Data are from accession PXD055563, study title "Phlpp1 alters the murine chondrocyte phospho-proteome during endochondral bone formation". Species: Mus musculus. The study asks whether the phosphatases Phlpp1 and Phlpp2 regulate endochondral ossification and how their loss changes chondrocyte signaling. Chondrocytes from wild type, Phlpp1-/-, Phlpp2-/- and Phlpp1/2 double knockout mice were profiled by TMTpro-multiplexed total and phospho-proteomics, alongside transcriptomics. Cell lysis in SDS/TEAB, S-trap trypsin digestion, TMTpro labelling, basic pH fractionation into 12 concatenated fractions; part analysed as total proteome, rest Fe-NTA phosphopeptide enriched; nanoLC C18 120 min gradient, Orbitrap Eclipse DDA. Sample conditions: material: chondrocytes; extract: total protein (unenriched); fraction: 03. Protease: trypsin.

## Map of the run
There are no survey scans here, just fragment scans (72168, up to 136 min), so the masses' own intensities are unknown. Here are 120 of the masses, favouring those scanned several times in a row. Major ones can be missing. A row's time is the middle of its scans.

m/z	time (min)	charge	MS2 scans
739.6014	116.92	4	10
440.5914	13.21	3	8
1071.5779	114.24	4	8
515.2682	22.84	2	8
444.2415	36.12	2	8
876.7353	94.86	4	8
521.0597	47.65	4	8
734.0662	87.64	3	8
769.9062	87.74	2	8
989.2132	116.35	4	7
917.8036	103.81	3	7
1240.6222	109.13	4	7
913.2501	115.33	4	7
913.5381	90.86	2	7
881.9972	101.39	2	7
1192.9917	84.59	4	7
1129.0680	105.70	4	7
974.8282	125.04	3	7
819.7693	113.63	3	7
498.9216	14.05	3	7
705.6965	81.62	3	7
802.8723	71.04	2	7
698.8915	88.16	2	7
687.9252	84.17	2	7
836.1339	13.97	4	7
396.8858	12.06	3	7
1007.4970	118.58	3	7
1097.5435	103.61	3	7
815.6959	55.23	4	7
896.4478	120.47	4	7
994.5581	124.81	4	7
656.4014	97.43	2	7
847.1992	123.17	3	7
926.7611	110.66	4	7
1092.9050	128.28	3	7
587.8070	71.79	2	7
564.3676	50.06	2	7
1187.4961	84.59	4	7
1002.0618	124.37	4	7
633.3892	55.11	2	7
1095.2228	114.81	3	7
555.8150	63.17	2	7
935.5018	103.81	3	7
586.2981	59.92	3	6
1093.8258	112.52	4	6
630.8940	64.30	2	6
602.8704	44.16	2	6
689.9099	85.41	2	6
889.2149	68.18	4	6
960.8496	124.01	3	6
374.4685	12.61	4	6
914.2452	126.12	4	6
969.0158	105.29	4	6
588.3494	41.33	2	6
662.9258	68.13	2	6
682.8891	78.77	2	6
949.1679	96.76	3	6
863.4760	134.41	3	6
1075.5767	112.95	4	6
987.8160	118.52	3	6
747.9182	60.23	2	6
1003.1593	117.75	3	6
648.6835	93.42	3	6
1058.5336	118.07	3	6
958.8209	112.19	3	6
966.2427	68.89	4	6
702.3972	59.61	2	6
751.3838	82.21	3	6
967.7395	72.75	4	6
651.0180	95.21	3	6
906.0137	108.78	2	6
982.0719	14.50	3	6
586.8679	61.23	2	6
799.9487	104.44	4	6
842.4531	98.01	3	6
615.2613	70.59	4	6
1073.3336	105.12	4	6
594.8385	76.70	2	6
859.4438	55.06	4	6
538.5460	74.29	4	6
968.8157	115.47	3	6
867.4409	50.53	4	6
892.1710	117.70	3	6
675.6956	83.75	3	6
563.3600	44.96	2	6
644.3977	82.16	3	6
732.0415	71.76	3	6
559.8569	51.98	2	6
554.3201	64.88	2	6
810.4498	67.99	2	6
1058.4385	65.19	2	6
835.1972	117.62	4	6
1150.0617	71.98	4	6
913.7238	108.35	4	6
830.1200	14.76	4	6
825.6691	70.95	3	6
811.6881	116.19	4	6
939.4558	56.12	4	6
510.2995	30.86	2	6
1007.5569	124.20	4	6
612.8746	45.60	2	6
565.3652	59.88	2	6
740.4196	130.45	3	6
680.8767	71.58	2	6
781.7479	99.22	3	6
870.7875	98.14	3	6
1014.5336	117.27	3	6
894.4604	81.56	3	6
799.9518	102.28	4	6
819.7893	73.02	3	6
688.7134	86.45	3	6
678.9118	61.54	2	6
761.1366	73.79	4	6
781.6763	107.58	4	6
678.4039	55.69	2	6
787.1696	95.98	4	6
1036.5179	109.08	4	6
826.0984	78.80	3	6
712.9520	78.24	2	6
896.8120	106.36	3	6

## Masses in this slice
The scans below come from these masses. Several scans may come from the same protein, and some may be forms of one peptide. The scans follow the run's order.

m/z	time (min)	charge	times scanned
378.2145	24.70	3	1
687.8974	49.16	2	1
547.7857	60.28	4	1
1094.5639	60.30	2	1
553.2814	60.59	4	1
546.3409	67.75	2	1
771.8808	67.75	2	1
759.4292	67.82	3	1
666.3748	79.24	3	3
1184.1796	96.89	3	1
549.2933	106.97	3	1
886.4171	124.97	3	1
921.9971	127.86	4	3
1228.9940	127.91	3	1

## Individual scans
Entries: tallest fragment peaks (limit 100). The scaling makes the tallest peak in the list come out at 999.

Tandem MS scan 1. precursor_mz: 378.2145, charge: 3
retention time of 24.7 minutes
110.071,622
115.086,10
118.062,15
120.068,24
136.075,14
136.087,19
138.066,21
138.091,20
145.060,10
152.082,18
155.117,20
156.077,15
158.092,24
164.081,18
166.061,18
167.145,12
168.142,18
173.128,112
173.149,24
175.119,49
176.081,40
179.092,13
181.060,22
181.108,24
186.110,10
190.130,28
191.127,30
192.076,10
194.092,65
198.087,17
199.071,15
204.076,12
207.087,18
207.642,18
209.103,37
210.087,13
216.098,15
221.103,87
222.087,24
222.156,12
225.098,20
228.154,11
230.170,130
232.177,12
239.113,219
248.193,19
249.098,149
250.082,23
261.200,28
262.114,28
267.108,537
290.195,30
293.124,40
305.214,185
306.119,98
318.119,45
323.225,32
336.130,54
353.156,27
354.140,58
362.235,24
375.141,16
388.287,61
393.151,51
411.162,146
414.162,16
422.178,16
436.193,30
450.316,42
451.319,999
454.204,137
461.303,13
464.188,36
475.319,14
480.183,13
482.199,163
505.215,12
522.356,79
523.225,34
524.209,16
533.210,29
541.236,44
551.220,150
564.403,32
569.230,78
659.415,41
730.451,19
Interpreted peaks: 451.32 is y1, 564.40 is y2, 267.11 is b2, 354.14 is b3, 411.16 is b4, 482.20 is b5, 569.23 is b6, 249.10 is b2-18, 336.13 is b3-18, 393.15 is b4-18, 464.19 is b5-18, 551.22 is b6-18, 239.11 is a2, 454.20 is a5, 541.24 is a6, 145.06 is int(SG), 198.09 is int(SGA-18), 216.10 is int(SGA), 110.07 is imm. H, 305.21 is tag ion
First choice: HESGASIK(tmtpro)
How sure: near certain

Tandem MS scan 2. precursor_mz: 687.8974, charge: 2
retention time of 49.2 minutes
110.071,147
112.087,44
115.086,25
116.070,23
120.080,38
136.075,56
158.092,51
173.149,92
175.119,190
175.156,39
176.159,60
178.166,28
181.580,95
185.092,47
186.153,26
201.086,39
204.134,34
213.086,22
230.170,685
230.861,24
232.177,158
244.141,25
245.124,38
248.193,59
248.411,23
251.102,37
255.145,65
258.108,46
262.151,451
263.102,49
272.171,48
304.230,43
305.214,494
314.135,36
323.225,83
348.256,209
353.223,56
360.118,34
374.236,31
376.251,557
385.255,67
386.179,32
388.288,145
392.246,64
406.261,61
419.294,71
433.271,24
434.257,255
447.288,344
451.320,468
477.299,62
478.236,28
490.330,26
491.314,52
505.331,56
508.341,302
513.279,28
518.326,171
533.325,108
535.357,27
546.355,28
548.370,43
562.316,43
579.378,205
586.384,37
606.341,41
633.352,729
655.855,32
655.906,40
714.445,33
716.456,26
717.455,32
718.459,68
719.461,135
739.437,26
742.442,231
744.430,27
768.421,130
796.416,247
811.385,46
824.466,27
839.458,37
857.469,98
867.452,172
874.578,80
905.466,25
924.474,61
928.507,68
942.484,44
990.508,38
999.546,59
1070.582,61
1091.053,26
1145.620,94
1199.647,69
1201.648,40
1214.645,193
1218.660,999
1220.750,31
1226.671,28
Interpreted peaks: 451.32 is y1, 508.34 is y2, 579.38 is y3, 742.44 is y4, 857.47 is y5, 928.51 is y6, 999.55 is y7, 376.25 is b1, 447.29 is b2, 518.33 is b3, 633.35 is b4, 796.42 is b5, 867.45 is b6, 924.47 is b7, 491.31 is y2-17, 839.46 is y5-18, 348.26 is a1, 419.29 is a2, 490.33 is a3, 768.42 is a5, 258.11 is int(AAD), 136.08 is imm. Y, 305.21 is tag ion
First choice: (tmtpro)-AAADYAGK(tmtpro)
How sure: near certain

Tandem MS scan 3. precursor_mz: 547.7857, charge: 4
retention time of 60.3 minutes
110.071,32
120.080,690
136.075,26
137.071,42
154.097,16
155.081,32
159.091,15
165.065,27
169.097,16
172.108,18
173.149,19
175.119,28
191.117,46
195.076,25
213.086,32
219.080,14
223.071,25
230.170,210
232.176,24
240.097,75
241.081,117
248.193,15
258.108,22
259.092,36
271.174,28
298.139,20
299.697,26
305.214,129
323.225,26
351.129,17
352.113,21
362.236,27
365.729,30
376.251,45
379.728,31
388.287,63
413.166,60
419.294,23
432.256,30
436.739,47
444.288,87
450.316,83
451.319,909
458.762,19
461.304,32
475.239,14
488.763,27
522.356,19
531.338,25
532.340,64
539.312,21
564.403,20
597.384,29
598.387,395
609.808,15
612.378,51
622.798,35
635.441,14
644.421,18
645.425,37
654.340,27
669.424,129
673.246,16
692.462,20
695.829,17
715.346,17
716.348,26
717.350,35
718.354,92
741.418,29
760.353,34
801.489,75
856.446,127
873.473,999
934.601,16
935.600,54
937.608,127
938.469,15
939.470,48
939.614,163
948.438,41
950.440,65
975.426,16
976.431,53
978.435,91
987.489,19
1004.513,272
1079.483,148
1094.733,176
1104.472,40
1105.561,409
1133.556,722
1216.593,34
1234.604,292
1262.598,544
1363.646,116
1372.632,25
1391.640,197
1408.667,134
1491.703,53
Interpreted peaks: 451.32 is y1, 598.39 is y2, 299.70 is y2^2, 669.42 is y3, 379.73 is b4^2, 873.47 is b5, 1004.51 is b6, 1133.56 is b7, 1262.60 is b8, 1391.64 is b9, 760.35 is b10^2, 271.17 is b2-17^2, 612.38 is b3-17, 741.42 is b4-17, 856.45 is b5-17, 987.49 is b6-17, 622.80 is b8-18^2, 1105.56 is a7, 1234.60 is a8, 1363.65 is a9, 169.10 is int(PA), 240.10 is int(EQ-18), 241.08 is int(EE-18), 258.11 is int(EQ), 259.09 is int(EE), 298.14 is int(PAE), 413.17 is int(PAED), 673.25 is int(PAEDME), 120.08 is imm. F, 305.21 is tag ion
First choice: (tmtpro)-RPAEDMEEEQAFK(tmtpro)
How sure: near certain

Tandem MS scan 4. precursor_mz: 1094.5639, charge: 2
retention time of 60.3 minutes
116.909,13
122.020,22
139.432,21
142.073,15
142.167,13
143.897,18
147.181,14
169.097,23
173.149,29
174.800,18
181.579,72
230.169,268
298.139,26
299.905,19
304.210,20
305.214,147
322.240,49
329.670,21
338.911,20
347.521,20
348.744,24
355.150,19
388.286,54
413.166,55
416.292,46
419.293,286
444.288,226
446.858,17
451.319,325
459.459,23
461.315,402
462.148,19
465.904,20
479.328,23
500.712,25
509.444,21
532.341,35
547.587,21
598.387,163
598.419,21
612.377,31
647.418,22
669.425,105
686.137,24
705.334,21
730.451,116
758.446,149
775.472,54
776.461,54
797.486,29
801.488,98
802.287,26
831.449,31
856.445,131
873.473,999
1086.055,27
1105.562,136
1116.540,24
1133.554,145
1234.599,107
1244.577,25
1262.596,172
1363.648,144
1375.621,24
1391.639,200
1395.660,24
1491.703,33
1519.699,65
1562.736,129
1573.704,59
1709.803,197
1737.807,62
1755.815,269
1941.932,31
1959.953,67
Same neutral mass as scan 3, in a different charge state and at about the same time. Shared peaks include that scan's b5, b7, b8, b9, y1, y2 and y3.
Interpreted peaks: 451.32 is y1, 598.39 is y2, 669.43 is y3, 797.49 is y4, 461.32 is b1, 758.45 is b4, 873.47 is b5, 1133.55 is b7, 1262.60 is b8, 1391.64 is b9, 1519.70 is b10, 1737.81 is b12, 1709.80 is y12-18, 612.38 is b3-17, 856.45 is b5-17, 1244.58 is b8-18, 1573.70 is b11-17, 730.45 is a4, 1105.56 is a7, 1234.60 is a8, 1363.65 is a9, 1491.70 is a10, 1086.06 is parent-17^2, 169.10 is int(PA), 298.14 is int(PAE), 413.17 is int(PAED), 305.21 is tag ion
First choice: (tmtpro)-RPAEDMEEEQAFK(tmtpro)
How sure: near certain

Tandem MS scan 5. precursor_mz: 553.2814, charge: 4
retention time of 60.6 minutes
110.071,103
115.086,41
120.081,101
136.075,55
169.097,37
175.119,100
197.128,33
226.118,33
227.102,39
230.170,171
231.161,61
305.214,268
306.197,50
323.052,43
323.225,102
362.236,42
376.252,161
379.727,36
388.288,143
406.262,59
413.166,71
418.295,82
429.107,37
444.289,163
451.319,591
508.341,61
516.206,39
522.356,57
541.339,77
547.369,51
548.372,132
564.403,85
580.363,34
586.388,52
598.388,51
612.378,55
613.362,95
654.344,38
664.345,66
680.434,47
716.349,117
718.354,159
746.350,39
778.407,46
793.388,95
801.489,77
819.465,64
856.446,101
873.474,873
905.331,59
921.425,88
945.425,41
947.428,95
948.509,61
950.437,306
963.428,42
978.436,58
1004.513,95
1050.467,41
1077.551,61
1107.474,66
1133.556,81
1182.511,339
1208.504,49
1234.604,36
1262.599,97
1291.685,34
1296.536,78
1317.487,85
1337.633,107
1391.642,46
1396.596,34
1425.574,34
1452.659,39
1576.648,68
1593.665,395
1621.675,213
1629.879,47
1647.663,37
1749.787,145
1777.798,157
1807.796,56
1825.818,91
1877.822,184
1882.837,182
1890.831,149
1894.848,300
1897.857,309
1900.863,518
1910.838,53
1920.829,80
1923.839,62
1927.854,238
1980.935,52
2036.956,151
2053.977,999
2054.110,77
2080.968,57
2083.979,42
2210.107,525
Interpreted peaks: no ion series assigned
First choice: not identified

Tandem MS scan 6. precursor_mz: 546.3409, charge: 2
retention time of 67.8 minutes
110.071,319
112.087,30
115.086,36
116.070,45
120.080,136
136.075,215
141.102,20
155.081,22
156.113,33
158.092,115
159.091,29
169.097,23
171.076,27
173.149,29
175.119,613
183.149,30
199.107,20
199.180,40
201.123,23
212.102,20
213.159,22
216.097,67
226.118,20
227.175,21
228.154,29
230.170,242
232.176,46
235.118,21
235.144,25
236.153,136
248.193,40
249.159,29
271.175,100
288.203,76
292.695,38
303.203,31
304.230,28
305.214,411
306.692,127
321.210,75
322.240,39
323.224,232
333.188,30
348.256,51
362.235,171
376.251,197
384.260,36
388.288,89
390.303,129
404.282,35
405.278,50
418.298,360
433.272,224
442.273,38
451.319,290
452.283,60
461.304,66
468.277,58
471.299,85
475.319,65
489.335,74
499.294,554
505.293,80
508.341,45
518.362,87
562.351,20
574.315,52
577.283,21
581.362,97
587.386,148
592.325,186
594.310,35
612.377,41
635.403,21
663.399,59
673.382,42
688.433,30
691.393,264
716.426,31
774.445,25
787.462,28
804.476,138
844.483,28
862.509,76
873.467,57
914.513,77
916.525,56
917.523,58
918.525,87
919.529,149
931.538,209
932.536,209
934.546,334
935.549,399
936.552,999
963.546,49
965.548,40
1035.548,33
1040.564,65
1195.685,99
Interpreted peaks: 175.12 is y1, 288.20 is y2, 587.39 is y5, 716.43 is y6, 376.25 is b1, 505.29 is b2, 592.33 is b3, 691.39 is b4, 804.48 is b5, 158.09 is y1-17, 271.18 is y2-17, 384.26 is y3-17, 574.32 is b3-18, 673.38 is b4-18, 348.26 is a1, 663.40 is a4, 112.09 is imm. R-17, 305.21 is tag ion
First choice: (tmtpro)-AESVLLR
How sure: very likely

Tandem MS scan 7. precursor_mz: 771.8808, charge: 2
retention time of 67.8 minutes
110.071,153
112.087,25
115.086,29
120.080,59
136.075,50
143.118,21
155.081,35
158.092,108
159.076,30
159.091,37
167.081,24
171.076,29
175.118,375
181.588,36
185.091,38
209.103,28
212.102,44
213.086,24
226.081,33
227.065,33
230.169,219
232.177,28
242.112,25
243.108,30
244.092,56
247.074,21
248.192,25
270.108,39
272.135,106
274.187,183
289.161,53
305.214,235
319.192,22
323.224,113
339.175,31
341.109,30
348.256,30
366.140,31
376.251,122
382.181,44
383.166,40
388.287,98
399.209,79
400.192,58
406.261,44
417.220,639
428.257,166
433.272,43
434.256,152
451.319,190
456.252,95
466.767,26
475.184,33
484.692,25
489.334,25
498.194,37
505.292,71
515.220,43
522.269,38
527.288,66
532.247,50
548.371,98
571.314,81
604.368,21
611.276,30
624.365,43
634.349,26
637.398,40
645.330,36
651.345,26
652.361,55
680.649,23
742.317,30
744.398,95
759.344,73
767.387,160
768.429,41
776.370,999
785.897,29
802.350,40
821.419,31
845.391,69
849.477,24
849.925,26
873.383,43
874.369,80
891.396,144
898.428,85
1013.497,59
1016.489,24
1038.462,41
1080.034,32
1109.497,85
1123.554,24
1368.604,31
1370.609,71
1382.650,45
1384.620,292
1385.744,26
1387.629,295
Interpreted peaks: 175.12 is y1, 289.16 is y2, 417.22 is y3, 532.25 is y4, 645.33 is y5, 776.37 is y6, 891.40 is y7, 1038.46 is y8, 1109.50 is y9, 434.26 is b1, 505.29 is b2, 652.36 is b3, 767.39 is b4, 898.43 is b5, 158.09 is y1-17, 272.14 is y2-17, 399.21 is y3-18, 400.19 is y3-17, 515.22 is y4-17, 759.34 is y6-17, 873.38 is y7-18, 874.37 is y7-17, 634.35 is b3-18, 406.26 is a1, 624.37 is a3, 243.11 is int(QN), 244.09 is int(DQ), 247.07 is int(N(deam)M), 475.18 is int(N(deam)MID), 112.09 is imm. R-17, 120.08 is imm. F, 305.21 is tag ion
First choice: (tmtpro)-EAFN(deam)MIDQNR
How sure: near certain

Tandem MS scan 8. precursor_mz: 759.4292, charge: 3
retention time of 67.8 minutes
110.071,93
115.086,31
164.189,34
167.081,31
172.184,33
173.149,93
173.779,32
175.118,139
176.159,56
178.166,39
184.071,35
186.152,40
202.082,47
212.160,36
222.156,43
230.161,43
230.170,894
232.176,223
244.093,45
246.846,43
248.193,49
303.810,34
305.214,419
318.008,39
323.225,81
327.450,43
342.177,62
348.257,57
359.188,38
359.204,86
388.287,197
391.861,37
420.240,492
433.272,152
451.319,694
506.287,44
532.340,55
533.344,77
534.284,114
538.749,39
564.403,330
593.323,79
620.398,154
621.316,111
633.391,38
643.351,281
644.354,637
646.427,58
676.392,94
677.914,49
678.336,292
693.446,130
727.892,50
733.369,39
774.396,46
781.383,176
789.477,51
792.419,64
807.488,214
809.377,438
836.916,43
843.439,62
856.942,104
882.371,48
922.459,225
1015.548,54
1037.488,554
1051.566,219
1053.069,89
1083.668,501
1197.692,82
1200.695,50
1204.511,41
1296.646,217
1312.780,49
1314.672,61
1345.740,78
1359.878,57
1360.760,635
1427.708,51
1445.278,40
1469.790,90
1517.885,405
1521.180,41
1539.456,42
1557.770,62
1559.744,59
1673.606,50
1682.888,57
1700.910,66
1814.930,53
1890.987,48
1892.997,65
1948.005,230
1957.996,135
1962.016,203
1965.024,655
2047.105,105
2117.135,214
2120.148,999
Interpreted peaks: 451.32 is y1, 564.40 is y2, 693.45 is y3, 807.49 is y4, 620.40 is y5^2, 677.91 is y6^2, 420.24 is b1, 534.28 is b2, 621.32 is b3, 678.34 is b4, 809.38 is b5, 922.46 is b6, 1037.49 is b7, 1469.79 is b8, 792.42 is b9^2, 856.94 is b10^2, 789.48 is y4-18, 506.29 is a2, 593.32 is a3, 781.38 is a5, 676.39 is int(K(tmtpro)NE), 305.21 is tag ion
First choice: (tmtpro)-DNSGMIDK(tmtpro)NELK(tmtpro)
How sure: near certain

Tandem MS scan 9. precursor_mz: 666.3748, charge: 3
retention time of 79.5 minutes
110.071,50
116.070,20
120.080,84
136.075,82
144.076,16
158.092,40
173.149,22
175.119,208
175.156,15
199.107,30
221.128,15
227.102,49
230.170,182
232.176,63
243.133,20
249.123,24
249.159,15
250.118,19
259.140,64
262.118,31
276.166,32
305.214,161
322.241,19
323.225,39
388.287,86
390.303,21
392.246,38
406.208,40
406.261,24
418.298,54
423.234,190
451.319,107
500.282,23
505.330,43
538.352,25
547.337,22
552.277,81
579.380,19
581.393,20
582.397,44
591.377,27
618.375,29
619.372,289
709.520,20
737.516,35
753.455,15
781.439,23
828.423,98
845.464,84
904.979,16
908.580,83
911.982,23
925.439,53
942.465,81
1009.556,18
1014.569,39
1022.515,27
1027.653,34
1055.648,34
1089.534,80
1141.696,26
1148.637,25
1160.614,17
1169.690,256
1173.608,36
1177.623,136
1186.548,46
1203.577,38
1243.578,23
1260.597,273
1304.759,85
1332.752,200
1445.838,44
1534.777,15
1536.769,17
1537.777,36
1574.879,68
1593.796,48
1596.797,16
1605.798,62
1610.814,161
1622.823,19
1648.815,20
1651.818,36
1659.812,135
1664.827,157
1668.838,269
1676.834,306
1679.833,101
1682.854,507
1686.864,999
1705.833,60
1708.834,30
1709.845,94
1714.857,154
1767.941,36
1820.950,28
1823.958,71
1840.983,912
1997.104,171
Interpreted peaks: 175.12 is y1, 276.17 is y2, 423.23 is y3, 552.28 is y4, 828.42 is y6, 942.47 is y7, 1089.53 is y8, 1203.58 is y9, 1260.60 is y10, 737.52 is b1, 908.58 is b3, 1055.65 is b4, 1169.69 is b5, 1332.75 is b6, 1445.84 is b7, 1574.88 is b8, 158.09 is y1-17, 259.14 is y2-17, 406.21 is y3-17, 925.44 is y7-17, 1186.55 is y9-17, 1243.58 is y10-17, 709.52 is a1, 1027.65 is a4, 1141.70 is a5, 1304.76 is a6, 1997.10 is parent, 120.08 is imm. F, 136.08 is imm. Y, 305.21 is tag ion
First choice: (tmtpro)-K(tmtpro)GNFNYIEFTR
How sure: near certain

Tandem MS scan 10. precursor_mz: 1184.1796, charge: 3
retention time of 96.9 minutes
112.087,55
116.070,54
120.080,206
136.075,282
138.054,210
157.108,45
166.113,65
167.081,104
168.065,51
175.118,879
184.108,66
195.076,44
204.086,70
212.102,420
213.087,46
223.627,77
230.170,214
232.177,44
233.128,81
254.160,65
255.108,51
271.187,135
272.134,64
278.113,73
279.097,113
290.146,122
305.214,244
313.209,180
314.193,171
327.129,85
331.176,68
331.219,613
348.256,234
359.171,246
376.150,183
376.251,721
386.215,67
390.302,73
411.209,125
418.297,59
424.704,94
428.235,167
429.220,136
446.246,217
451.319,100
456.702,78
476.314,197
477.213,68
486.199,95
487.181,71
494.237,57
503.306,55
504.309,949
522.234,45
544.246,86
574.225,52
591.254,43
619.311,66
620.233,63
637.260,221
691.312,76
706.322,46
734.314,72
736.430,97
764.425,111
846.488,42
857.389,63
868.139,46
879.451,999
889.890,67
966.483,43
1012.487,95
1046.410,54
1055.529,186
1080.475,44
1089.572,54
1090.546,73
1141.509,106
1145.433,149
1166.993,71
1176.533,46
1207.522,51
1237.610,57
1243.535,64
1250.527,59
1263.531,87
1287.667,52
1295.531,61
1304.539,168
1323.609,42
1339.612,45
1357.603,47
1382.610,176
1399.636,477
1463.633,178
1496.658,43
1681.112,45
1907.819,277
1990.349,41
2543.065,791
Interpreted peaks: 175.12 is y1, 331.22 is y2, 166.11 is y2^2, 446.25 is y3, 223.63 is y3^2, 1250.53 is y9, 376.25 is b1, 504.31 is b2, 764.43 is b4, 879.45 is b5, 1090.55 is b7, 1237.61 is b8, 157.11 is y1-18, 313.21 is y2-18, 314.19 is y2-17, 428.24 is y3-18, 429.22 is y3-17, 544.25 is y4-17, 272.13 is y4-18^2, 691.31 is y5-17, 1463.63 is y12-64, 348.26 is a1, 476.31 is a2, 736.43 is a4, 184.11 is int(PN-28), 212.10 is int(PN), 213.09 is int(DP), 278.11 is int(YGG), 279.10 is int(YD), 327.13 is int(DPN), 359.17 is int(PNF), 376.15 is int(PYD), 522.23 is int(PNFY), 637.26 is int(PNFYD), 734.31 is int(PYDPNF), 112.09 is imm. R-17, 120.08 is imm. F, 136.08 is imm. Y, 305.21 is tag ion
First choice: (tmtpro)-AQPYDPNFYDETYDYGGFTM(ox)M(ox)FDDRR
How sure: very likely

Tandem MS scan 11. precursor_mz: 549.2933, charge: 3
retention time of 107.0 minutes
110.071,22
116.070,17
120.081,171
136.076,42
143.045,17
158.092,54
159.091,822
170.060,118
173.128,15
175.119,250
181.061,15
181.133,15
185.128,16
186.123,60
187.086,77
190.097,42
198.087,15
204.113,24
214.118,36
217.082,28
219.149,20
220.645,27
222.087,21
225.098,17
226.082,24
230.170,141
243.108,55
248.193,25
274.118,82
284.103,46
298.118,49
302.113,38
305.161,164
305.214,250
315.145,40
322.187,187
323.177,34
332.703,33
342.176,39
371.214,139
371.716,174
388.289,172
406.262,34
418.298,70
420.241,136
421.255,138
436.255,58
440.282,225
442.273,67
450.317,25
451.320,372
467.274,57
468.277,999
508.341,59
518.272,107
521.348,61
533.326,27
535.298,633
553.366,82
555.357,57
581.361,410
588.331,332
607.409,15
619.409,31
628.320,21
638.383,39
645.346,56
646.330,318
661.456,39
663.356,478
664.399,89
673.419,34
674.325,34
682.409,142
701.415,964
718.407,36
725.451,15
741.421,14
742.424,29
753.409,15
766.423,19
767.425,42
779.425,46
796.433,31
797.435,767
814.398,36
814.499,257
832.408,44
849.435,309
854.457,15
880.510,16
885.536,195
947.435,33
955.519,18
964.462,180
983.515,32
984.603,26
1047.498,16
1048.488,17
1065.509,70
Interpreted peaks: 175.12 is y1, 322.19 is y2, 421.26 is y3, 535.30 is y4, 663.36 is y5, 849.44 is y6, 964.46 is y7, 1065.51 is y8, 468.28 is b1, 581.36 is b2, 682.41 is b3, 797.44 is b4, 983.52 is b5, 158.09 is y1-17, 305.16 is y2-17, 518.27 is y4-17, 646.33 is y5-17, 832.41 is y6-17, 947.44 is y7-17, 1047.50 is y8-18, 1048.49 is y8-17, 664.40 is b3-18, 779.43 is b4-18, 440.28 is a1, 553.37 is a2, 955.52 is a5, 186.12 is int(NV-28), 214.12 is int(NV), 217.08 is int(TD), 243.11 is int(QN), 274.12 is int(DW-28), 302.11 is int(DW), 315.15 is int(WQ), 342.18 is int(QNV), 120.08 is imm. F, 136.08 is imm. Y, 159.09 is imm. W, 305.21 is tag ion
First choice: (tmtpro)-YITDWQNVFR
How sure: near certain
Probable second peptide in the scan: (tmtpro)-DPALLAVIPK(tmtpro), charge 3, m/z 549.02; its peaks: 451.32 is y1, 588.33 is b3, 661.46 is y3, 701.42 is b4, 814.50 is b5, 885.54 is b6, 984.60 is b7

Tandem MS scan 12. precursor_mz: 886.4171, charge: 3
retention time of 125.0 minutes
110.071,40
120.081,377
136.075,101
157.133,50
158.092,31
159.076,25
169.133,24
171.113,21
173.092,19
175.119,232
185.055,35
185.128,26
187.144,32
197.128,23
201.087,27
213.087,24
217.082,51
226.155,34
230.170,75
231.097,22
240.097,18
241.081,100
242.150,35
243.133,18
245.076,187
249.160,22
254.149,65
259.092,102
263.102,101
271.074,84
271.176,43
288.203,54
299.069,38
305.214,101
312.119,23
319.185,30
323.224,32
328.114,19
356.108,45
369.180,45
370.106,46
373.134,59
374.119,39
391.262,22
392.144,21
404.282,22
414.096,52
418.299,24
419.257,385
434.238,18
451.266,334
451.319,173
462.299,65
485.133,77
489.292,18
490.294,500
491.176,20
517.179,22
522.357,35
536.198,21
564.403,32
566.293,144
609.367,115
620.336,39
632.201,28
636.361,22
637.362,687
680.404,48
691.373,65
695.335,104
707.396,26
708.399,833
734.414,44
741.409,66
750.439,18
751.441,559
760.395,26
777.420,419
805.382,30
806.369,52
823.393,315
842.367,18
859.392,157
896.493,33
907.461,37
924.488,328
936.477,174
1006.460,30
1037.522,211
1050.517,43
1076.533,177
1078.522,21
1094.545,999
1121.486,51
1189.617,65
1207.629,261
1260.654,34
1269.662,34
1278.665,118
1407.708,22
Interpreted peaks: 175.12 is y1, 288.20 is y2, 451.27 is y3, 566.29 is y4, 695.34 is y5, 823.39 is y6, 936.48 is y7, 1037.52 is y8, 1094.55 is y9, 1207.63 is y10, 1278.67 is y11, 1407.71 is y12, 419.26 is b1, 490.29 is b2, 637.36 is b3, 708.40 is b4, 859.39 is b5, 1006.46 is b6, 1121.49 is b7, 158.09 is y1-17, 271.18 is y2-17, 434.24 is y3-17, 805.38 is y6-18, 806.37 is y6-17, 1076.53 is y9-18, 1189.62 is y10-18, 1260.65 is y11-18, 620.34 is b3-17, 691.37 is b4-17, 842.37 is b5-17, 391.26 is a1, 462.30 is a2, 609.37 is a3, 680.40 is a4, 157.13 is int(AI-28), 159.08 is int(GT), 171.11 is int(IG), 173.09 is int(EA-28), 185.13 is int(AI), 201.09 is int(EA), 217.08 is int(DE-28), 231.10 is int(EE-28), 241.08 is int(EE-18), 242.15 is int(IQ), 245.08 is int(DE), 259.09 is int(EE), 263.10 is int(FD), 271.07 is int(C(triox)F-28), 299.07 is int(C(triox)F), 356.11 is int(DEE-18), 370.11 is int(FAC(triox)), 373.13 is int(QED), 374.12 is int(DEE), 392.14 is int(FDE), 414.10 is int(C(triox)FD), 485.13 is int(AC(triox)FD), 536.20 is int(QEDY), 120.08 is imm. F, 136.08 is imm. Y, 305.21 is tag ion
First choice: (tmtpro)-NAFAC(triox)FDEEAIGTIQEDYLR
How sure: very likely

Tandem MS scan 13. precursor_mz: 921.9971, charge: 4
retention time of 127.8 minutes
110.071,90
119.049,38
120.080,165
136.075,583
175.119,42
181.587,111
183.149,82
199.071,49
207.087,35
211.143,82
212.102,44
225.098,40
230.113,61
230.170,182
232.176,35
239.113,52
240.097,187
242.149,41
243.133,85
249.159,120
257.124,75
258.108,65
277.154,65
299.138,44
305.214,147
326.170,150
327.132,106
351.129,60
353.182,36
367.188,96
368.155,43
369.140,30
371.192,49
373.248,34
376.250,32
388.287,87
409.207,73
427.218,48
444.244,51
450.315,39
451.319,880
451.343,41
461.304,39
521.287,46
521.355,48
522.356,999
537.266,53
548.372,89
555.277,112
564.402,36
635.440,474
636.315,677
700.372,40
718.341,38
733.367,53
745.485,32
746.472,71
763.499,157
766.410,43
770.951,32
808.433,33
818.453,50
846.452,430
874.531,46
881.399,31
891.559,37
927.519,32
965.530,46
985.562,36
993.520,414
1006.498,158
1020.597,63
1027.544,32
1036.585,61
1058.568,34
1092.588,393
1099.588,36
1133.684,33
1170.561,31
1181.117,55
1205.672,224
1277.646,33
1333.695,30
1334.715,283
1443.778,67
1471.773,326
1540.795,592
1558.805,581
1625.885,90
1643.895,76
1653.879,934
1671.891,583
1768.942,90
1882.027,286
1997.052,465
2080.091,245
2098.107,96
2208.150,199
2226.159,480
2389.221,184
Interpreted peaks: 451.32 is y1, 522.36 is y2, 635.44 is y3, 763.50 is y4, 891.56 is y5, 1020.60 is y6, 1133.68 is y7, 521.29 is b2, 636.32 is b3, 733.37 is b4, 846.45 is b5, 993.52 is b6, 1092.59 is b7, 1205.67 is b8, 1334.72 is b9, 1471.77 is b10, 1558.81 is b11, 1671.89 is b12, 1768.94 is b13, 1882.03 is b14, 1997.05 is b15, 2098.11 is b16, 2226.16 is b17, 2389.22 is b18, 745.49 is y4-18, 746.47 is y4-17, 874.53 is y5-17, 1540.80 is b11-18, 1653.88 is b12-18, 2080.09 is b16-18, 2208.15 is b17-18, 818.45 is a5, 965.53 is a6, 1443.78 is a10, 1643.90 is a12, 183.15 is int(PL-28), 207.09 is int(HS-18), 211.14 is int(PL), 212.10 is int(TQ-18), 225.10 is int(HS), 230.11 is int(TQ), 240.10 is int(EQ-18), 242.15 is int(QL), 243.13 is int(LE), 249.16 is int(YL-28), 257.12 is int(QQ), 258.11 is int(EQ), 277.15 is int(YL), 299.14 is int(YY-28), 326.17 is int(DPL), 327.13 is int(YY), 353.18 is int(LEQ-18), 371.19 is int(LEQ), 427.22 is int(PIDT), 555.28 is int(PIDTQ), 718.34 is int(PIDTQY), 110.07 is imm. H, 120.08 is imm. F, 136.08 is imm. Y, 305.21 is tag ion
First choice: (tmtpro)-SEDPLFVLEHSLPIDTQYYLEQQLAK(tmtpro)
How sure: near certain

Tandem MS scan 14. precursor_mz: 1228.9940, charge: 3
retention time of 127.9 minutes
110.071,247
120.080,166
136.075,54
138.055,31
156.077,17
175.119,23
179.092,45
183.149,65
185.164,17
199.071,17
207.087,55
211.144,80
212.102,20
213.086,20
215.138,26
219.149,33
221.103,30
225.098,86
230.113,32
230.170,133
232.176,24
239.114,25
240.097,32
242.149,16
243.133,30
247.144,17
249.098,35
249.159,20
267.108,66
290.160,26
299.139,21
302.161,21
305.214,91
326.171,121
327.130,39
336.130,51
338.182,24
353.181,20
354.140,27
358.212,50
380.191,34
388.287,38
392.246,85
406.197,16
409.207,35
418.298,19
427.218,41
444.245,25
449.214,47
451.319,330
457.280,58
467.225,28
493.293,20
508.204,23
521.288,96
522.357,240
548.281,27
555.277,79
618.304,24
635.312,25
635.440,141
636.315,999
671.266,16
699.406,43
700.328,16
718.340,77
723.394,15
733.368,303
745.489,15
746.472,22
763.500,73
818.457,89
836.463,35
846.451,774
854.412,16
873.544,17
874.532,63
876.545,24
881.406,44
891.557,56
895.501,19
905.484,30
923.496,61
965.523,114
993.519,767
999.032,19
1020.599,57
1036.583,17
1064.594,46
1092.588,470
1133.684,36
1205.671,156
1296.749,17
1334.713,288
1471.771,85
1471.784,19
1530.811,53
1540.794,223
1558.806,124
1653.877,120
Same neutral mass as scan 13, at another charge and at about the same time. The peaks in common include scan 13's b11, y1, y2, y3, y4, y5, y6 and y7.
Interpreted peaks: 451.32 is y1, 522.36 is y2, 635.44 is y3, 763.50 is y4, 891.56 is y5, 1020.60 is y6, 1133.68 is y7, 1296.75 is y8, 392.25 is b1, 521.29 is b2, 636.32 is b3, 733.37 is b4, 846.45 is b5, 993.52 is b6, 1092.59 is b7, 1205.67 is b8, 1334.71 is b9, 1471.77 is b10, 1558.81 is b11, 999.03 is b15^2, 745.49 is y4-18, 746.47 is y4-17, 874.53 is y5-17, 618.30 is b3-18, 1540.79 is b11-18, 1653.88 is b12-18, 493.29 is a2, 818.46 is a5, 965.52 is a6, 1064.59 is a7, 1530.81 is a11, 183.15 is int(PL-28), 207.09 is int(HS-18), 211.14 is int(PL), 212.10 is int(TQ-18), 213.09 is int(DP), 215.14 is int(LE-28), 219.15 is int(FV-28), 225.10 is int(HS), 230.11 is int(TQ), 239.11 is int(EH-28), 242.15 is int(QL), 243.13 is int(LE), 247.14 is int(FV), 249.10 is int(EH-18), 267.11 is int(EH), 326.17 is int(DPL), 336.13 is int(EHS-18), 338.18 is int(HSL), 354.14 is int(EHS), 358.21 is int(PLF), 380.19 is int(LEH), 406.20 is int(YLE), 427.22 is int(PIDT), 457.28 is int(PLFV), 467.23 is int(LEHS), 508.20 is int(DTQY), 555.28 is int(PIDTQ), 699.41 is int(PLFVLE), 718.34 is int(PIDTQY), 110.07 is imm. H, 120.08 is imm. F, 136.08 is imm. Y, 305.21 is tag ion
First choice: (tmtpro)-SEDPLFVLEHSLPIDTQYYLEQQLAK(tmtpro)
How sure: near certain

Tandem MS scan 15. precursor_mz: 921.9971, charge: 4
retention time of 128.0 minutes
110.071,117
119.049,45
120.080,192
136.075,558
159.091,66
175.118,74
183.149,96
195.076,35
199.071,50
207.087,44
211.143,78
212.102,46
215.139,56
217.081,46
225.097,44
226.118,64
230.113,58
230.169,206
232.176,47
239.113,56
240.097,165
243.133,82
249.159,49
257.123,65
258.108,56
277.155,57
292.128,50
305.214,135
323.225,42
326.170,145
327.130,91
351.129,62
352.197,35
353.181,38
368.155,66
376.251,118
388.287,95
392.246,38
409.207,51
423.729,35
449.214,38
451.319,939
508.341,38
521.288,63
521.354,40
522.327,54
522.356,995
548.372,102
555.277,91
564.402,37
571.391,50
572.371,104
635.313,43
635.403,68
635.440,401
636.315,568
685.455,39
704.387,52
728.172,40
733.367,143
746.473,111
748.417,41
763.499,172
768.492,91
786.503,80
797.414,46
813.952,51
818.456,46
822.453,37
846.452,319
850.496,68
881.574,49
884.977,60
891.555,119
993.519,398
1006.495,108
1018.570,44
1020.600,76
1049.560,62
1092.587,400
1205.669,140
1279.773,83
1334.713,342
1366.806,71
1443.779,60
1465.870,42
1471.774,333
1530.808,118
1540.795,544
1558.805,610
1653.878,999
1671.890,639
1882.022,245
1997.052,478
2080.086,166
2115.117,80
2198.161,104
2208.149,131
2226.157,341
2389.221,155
Same precursor as scan 13 and at about the same time. The peaks in common include scan 13's b17, b18, y1, y2, y3, y4, y5 and y6.
Interpreted peaks: 451.32 is y1, 522.36 is y2, 635.44 is y3, 763.50 is y4, 891.56 is y5, 1020.60 is y6, 392.25 is b1, 521.29 is b2, 636.32 is b3, 733.37 is b4, 846.45 is b5, 993.52 is b6, 1092.59 is b7, 1205.67 is b8, 1334.71 is b9, 1471.77 is b10, 1558.81 is b11, 1671.89 is b12, 884.98 is b13^2, 1882.02 is b14, 1997.05 is b15, 1049.56 is b16^2, 2226.16 is b17, 2389.22 is b18, 746.47 is y4-17, 1540.80 is b11-18, 1653.88 is b12-18, 2080.09 is b16-18, 2208.15 is b17-18, 818.46 is a5, 1443.78 is a10, 1530.81 is a11, 2198.16 is a17, 183.15 is int(PL-28), 199.07 is int(DT-18), 207.09 is int(HS-18), 211.14 is int(PL), 212.10 is int(TQ-18), 215.14 is int(LE-28), 217.08 is int(DT), 225.10 is int(HS), 230.11 is int(TQ), 240.10 is int(EQ-18), 243.13 is int(LE), 249.16 is int(YL-28), 257.12 is int(QQ), 258.11 is int(EQ), 277.16 is int(YL), 292.13 is int(QY), 326.17 is int(DPL), 555.28 is int(PIDTQ), 110.07 is imm. H, 120.08 is imm. F, 136.08 is imm. Y, 305.21 is tag ion
First choice: (tmtpro)-SEDPLFVLEHSLPIDTQYYLEQQLAK(tmtpro)
How sure: near certain

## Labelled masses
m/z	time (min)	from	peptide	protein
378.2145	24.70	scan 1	HESGASIK(tmtpro)	Hnrnpk
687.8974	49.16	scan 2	(tmtpro)-AAADYAGK(tmtpro)	Pold1
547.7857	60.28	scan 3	(tmtpro)-RPAEDMEEEQAFK(tmtpro)	Hnrnpk
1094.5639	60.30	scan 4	(tmtpro)-RPAEDMEEEQAFK(tmtpro)	Hnrnpk
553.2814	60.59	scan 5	unassigned	-
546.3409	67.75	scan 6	(tmtpro)-AESVLLR	Pold1
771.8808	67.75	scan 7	(tmtpro)-EAFN(deam)MIDQNR	Myl12b (or a close relative)
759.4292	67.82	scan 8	(tmtpro)-DNSGMIDK(tmtpro)NELK(tmtpro)	Pdcd6
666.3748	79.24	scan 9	(tmtpro)-K(tmtpro)GNFNYIEFTR	Myl12b
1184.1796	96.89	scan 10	(tmtpro)-AQPYDPNFYDETYDYGGFTM(ox)M(ox)FDDRR	Hnrnpk
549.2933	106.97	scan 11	(tmtpro)-YITDWQNVFR	Pdcd6
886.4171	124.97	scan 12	(tmtpro)-NAFAC(triox)FDEEAIGTIQEDYLR	a variant or close relative of Myl12b
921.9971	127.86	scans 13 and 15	(tmtpro)-SEDPLFVLEHSLPIDTQYYLEQQLAK(tmtpro)	Pold1
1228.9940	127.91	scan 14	(tmtpro)-SEDPLFVLEHSLPIDTQYYLEQQLAK(tmtpro)	Pold1

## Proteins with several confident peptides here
- Scans 1, 3, 4 and 10: 3 peptides of Heterogeneous nuclear ribonucleoprotein K (Hnrnpk, P61979). These scans cover residues 22-34, 222-247 and 415-422 of its 463 residues.
- Scans 2, 6, 13, 14 and 15: 3 peptides of DNA polymerase delta catalytic subunit (Pold1, P52431). These scans cover residues 888-895, 937-962 and 977-983 of its 1105 residues.
- Scans 7, 9 and 12: 3 peptides of Myosin regulatory light chain 12B (Myl12b, Q3THE2) or of its close relatives.
- Scans 8 and 11: 2 peptides of Programmed cell death protein 6 (Pdcd6, P12815). These scans cover residues 91-100 and 105-116 of its 191 residues.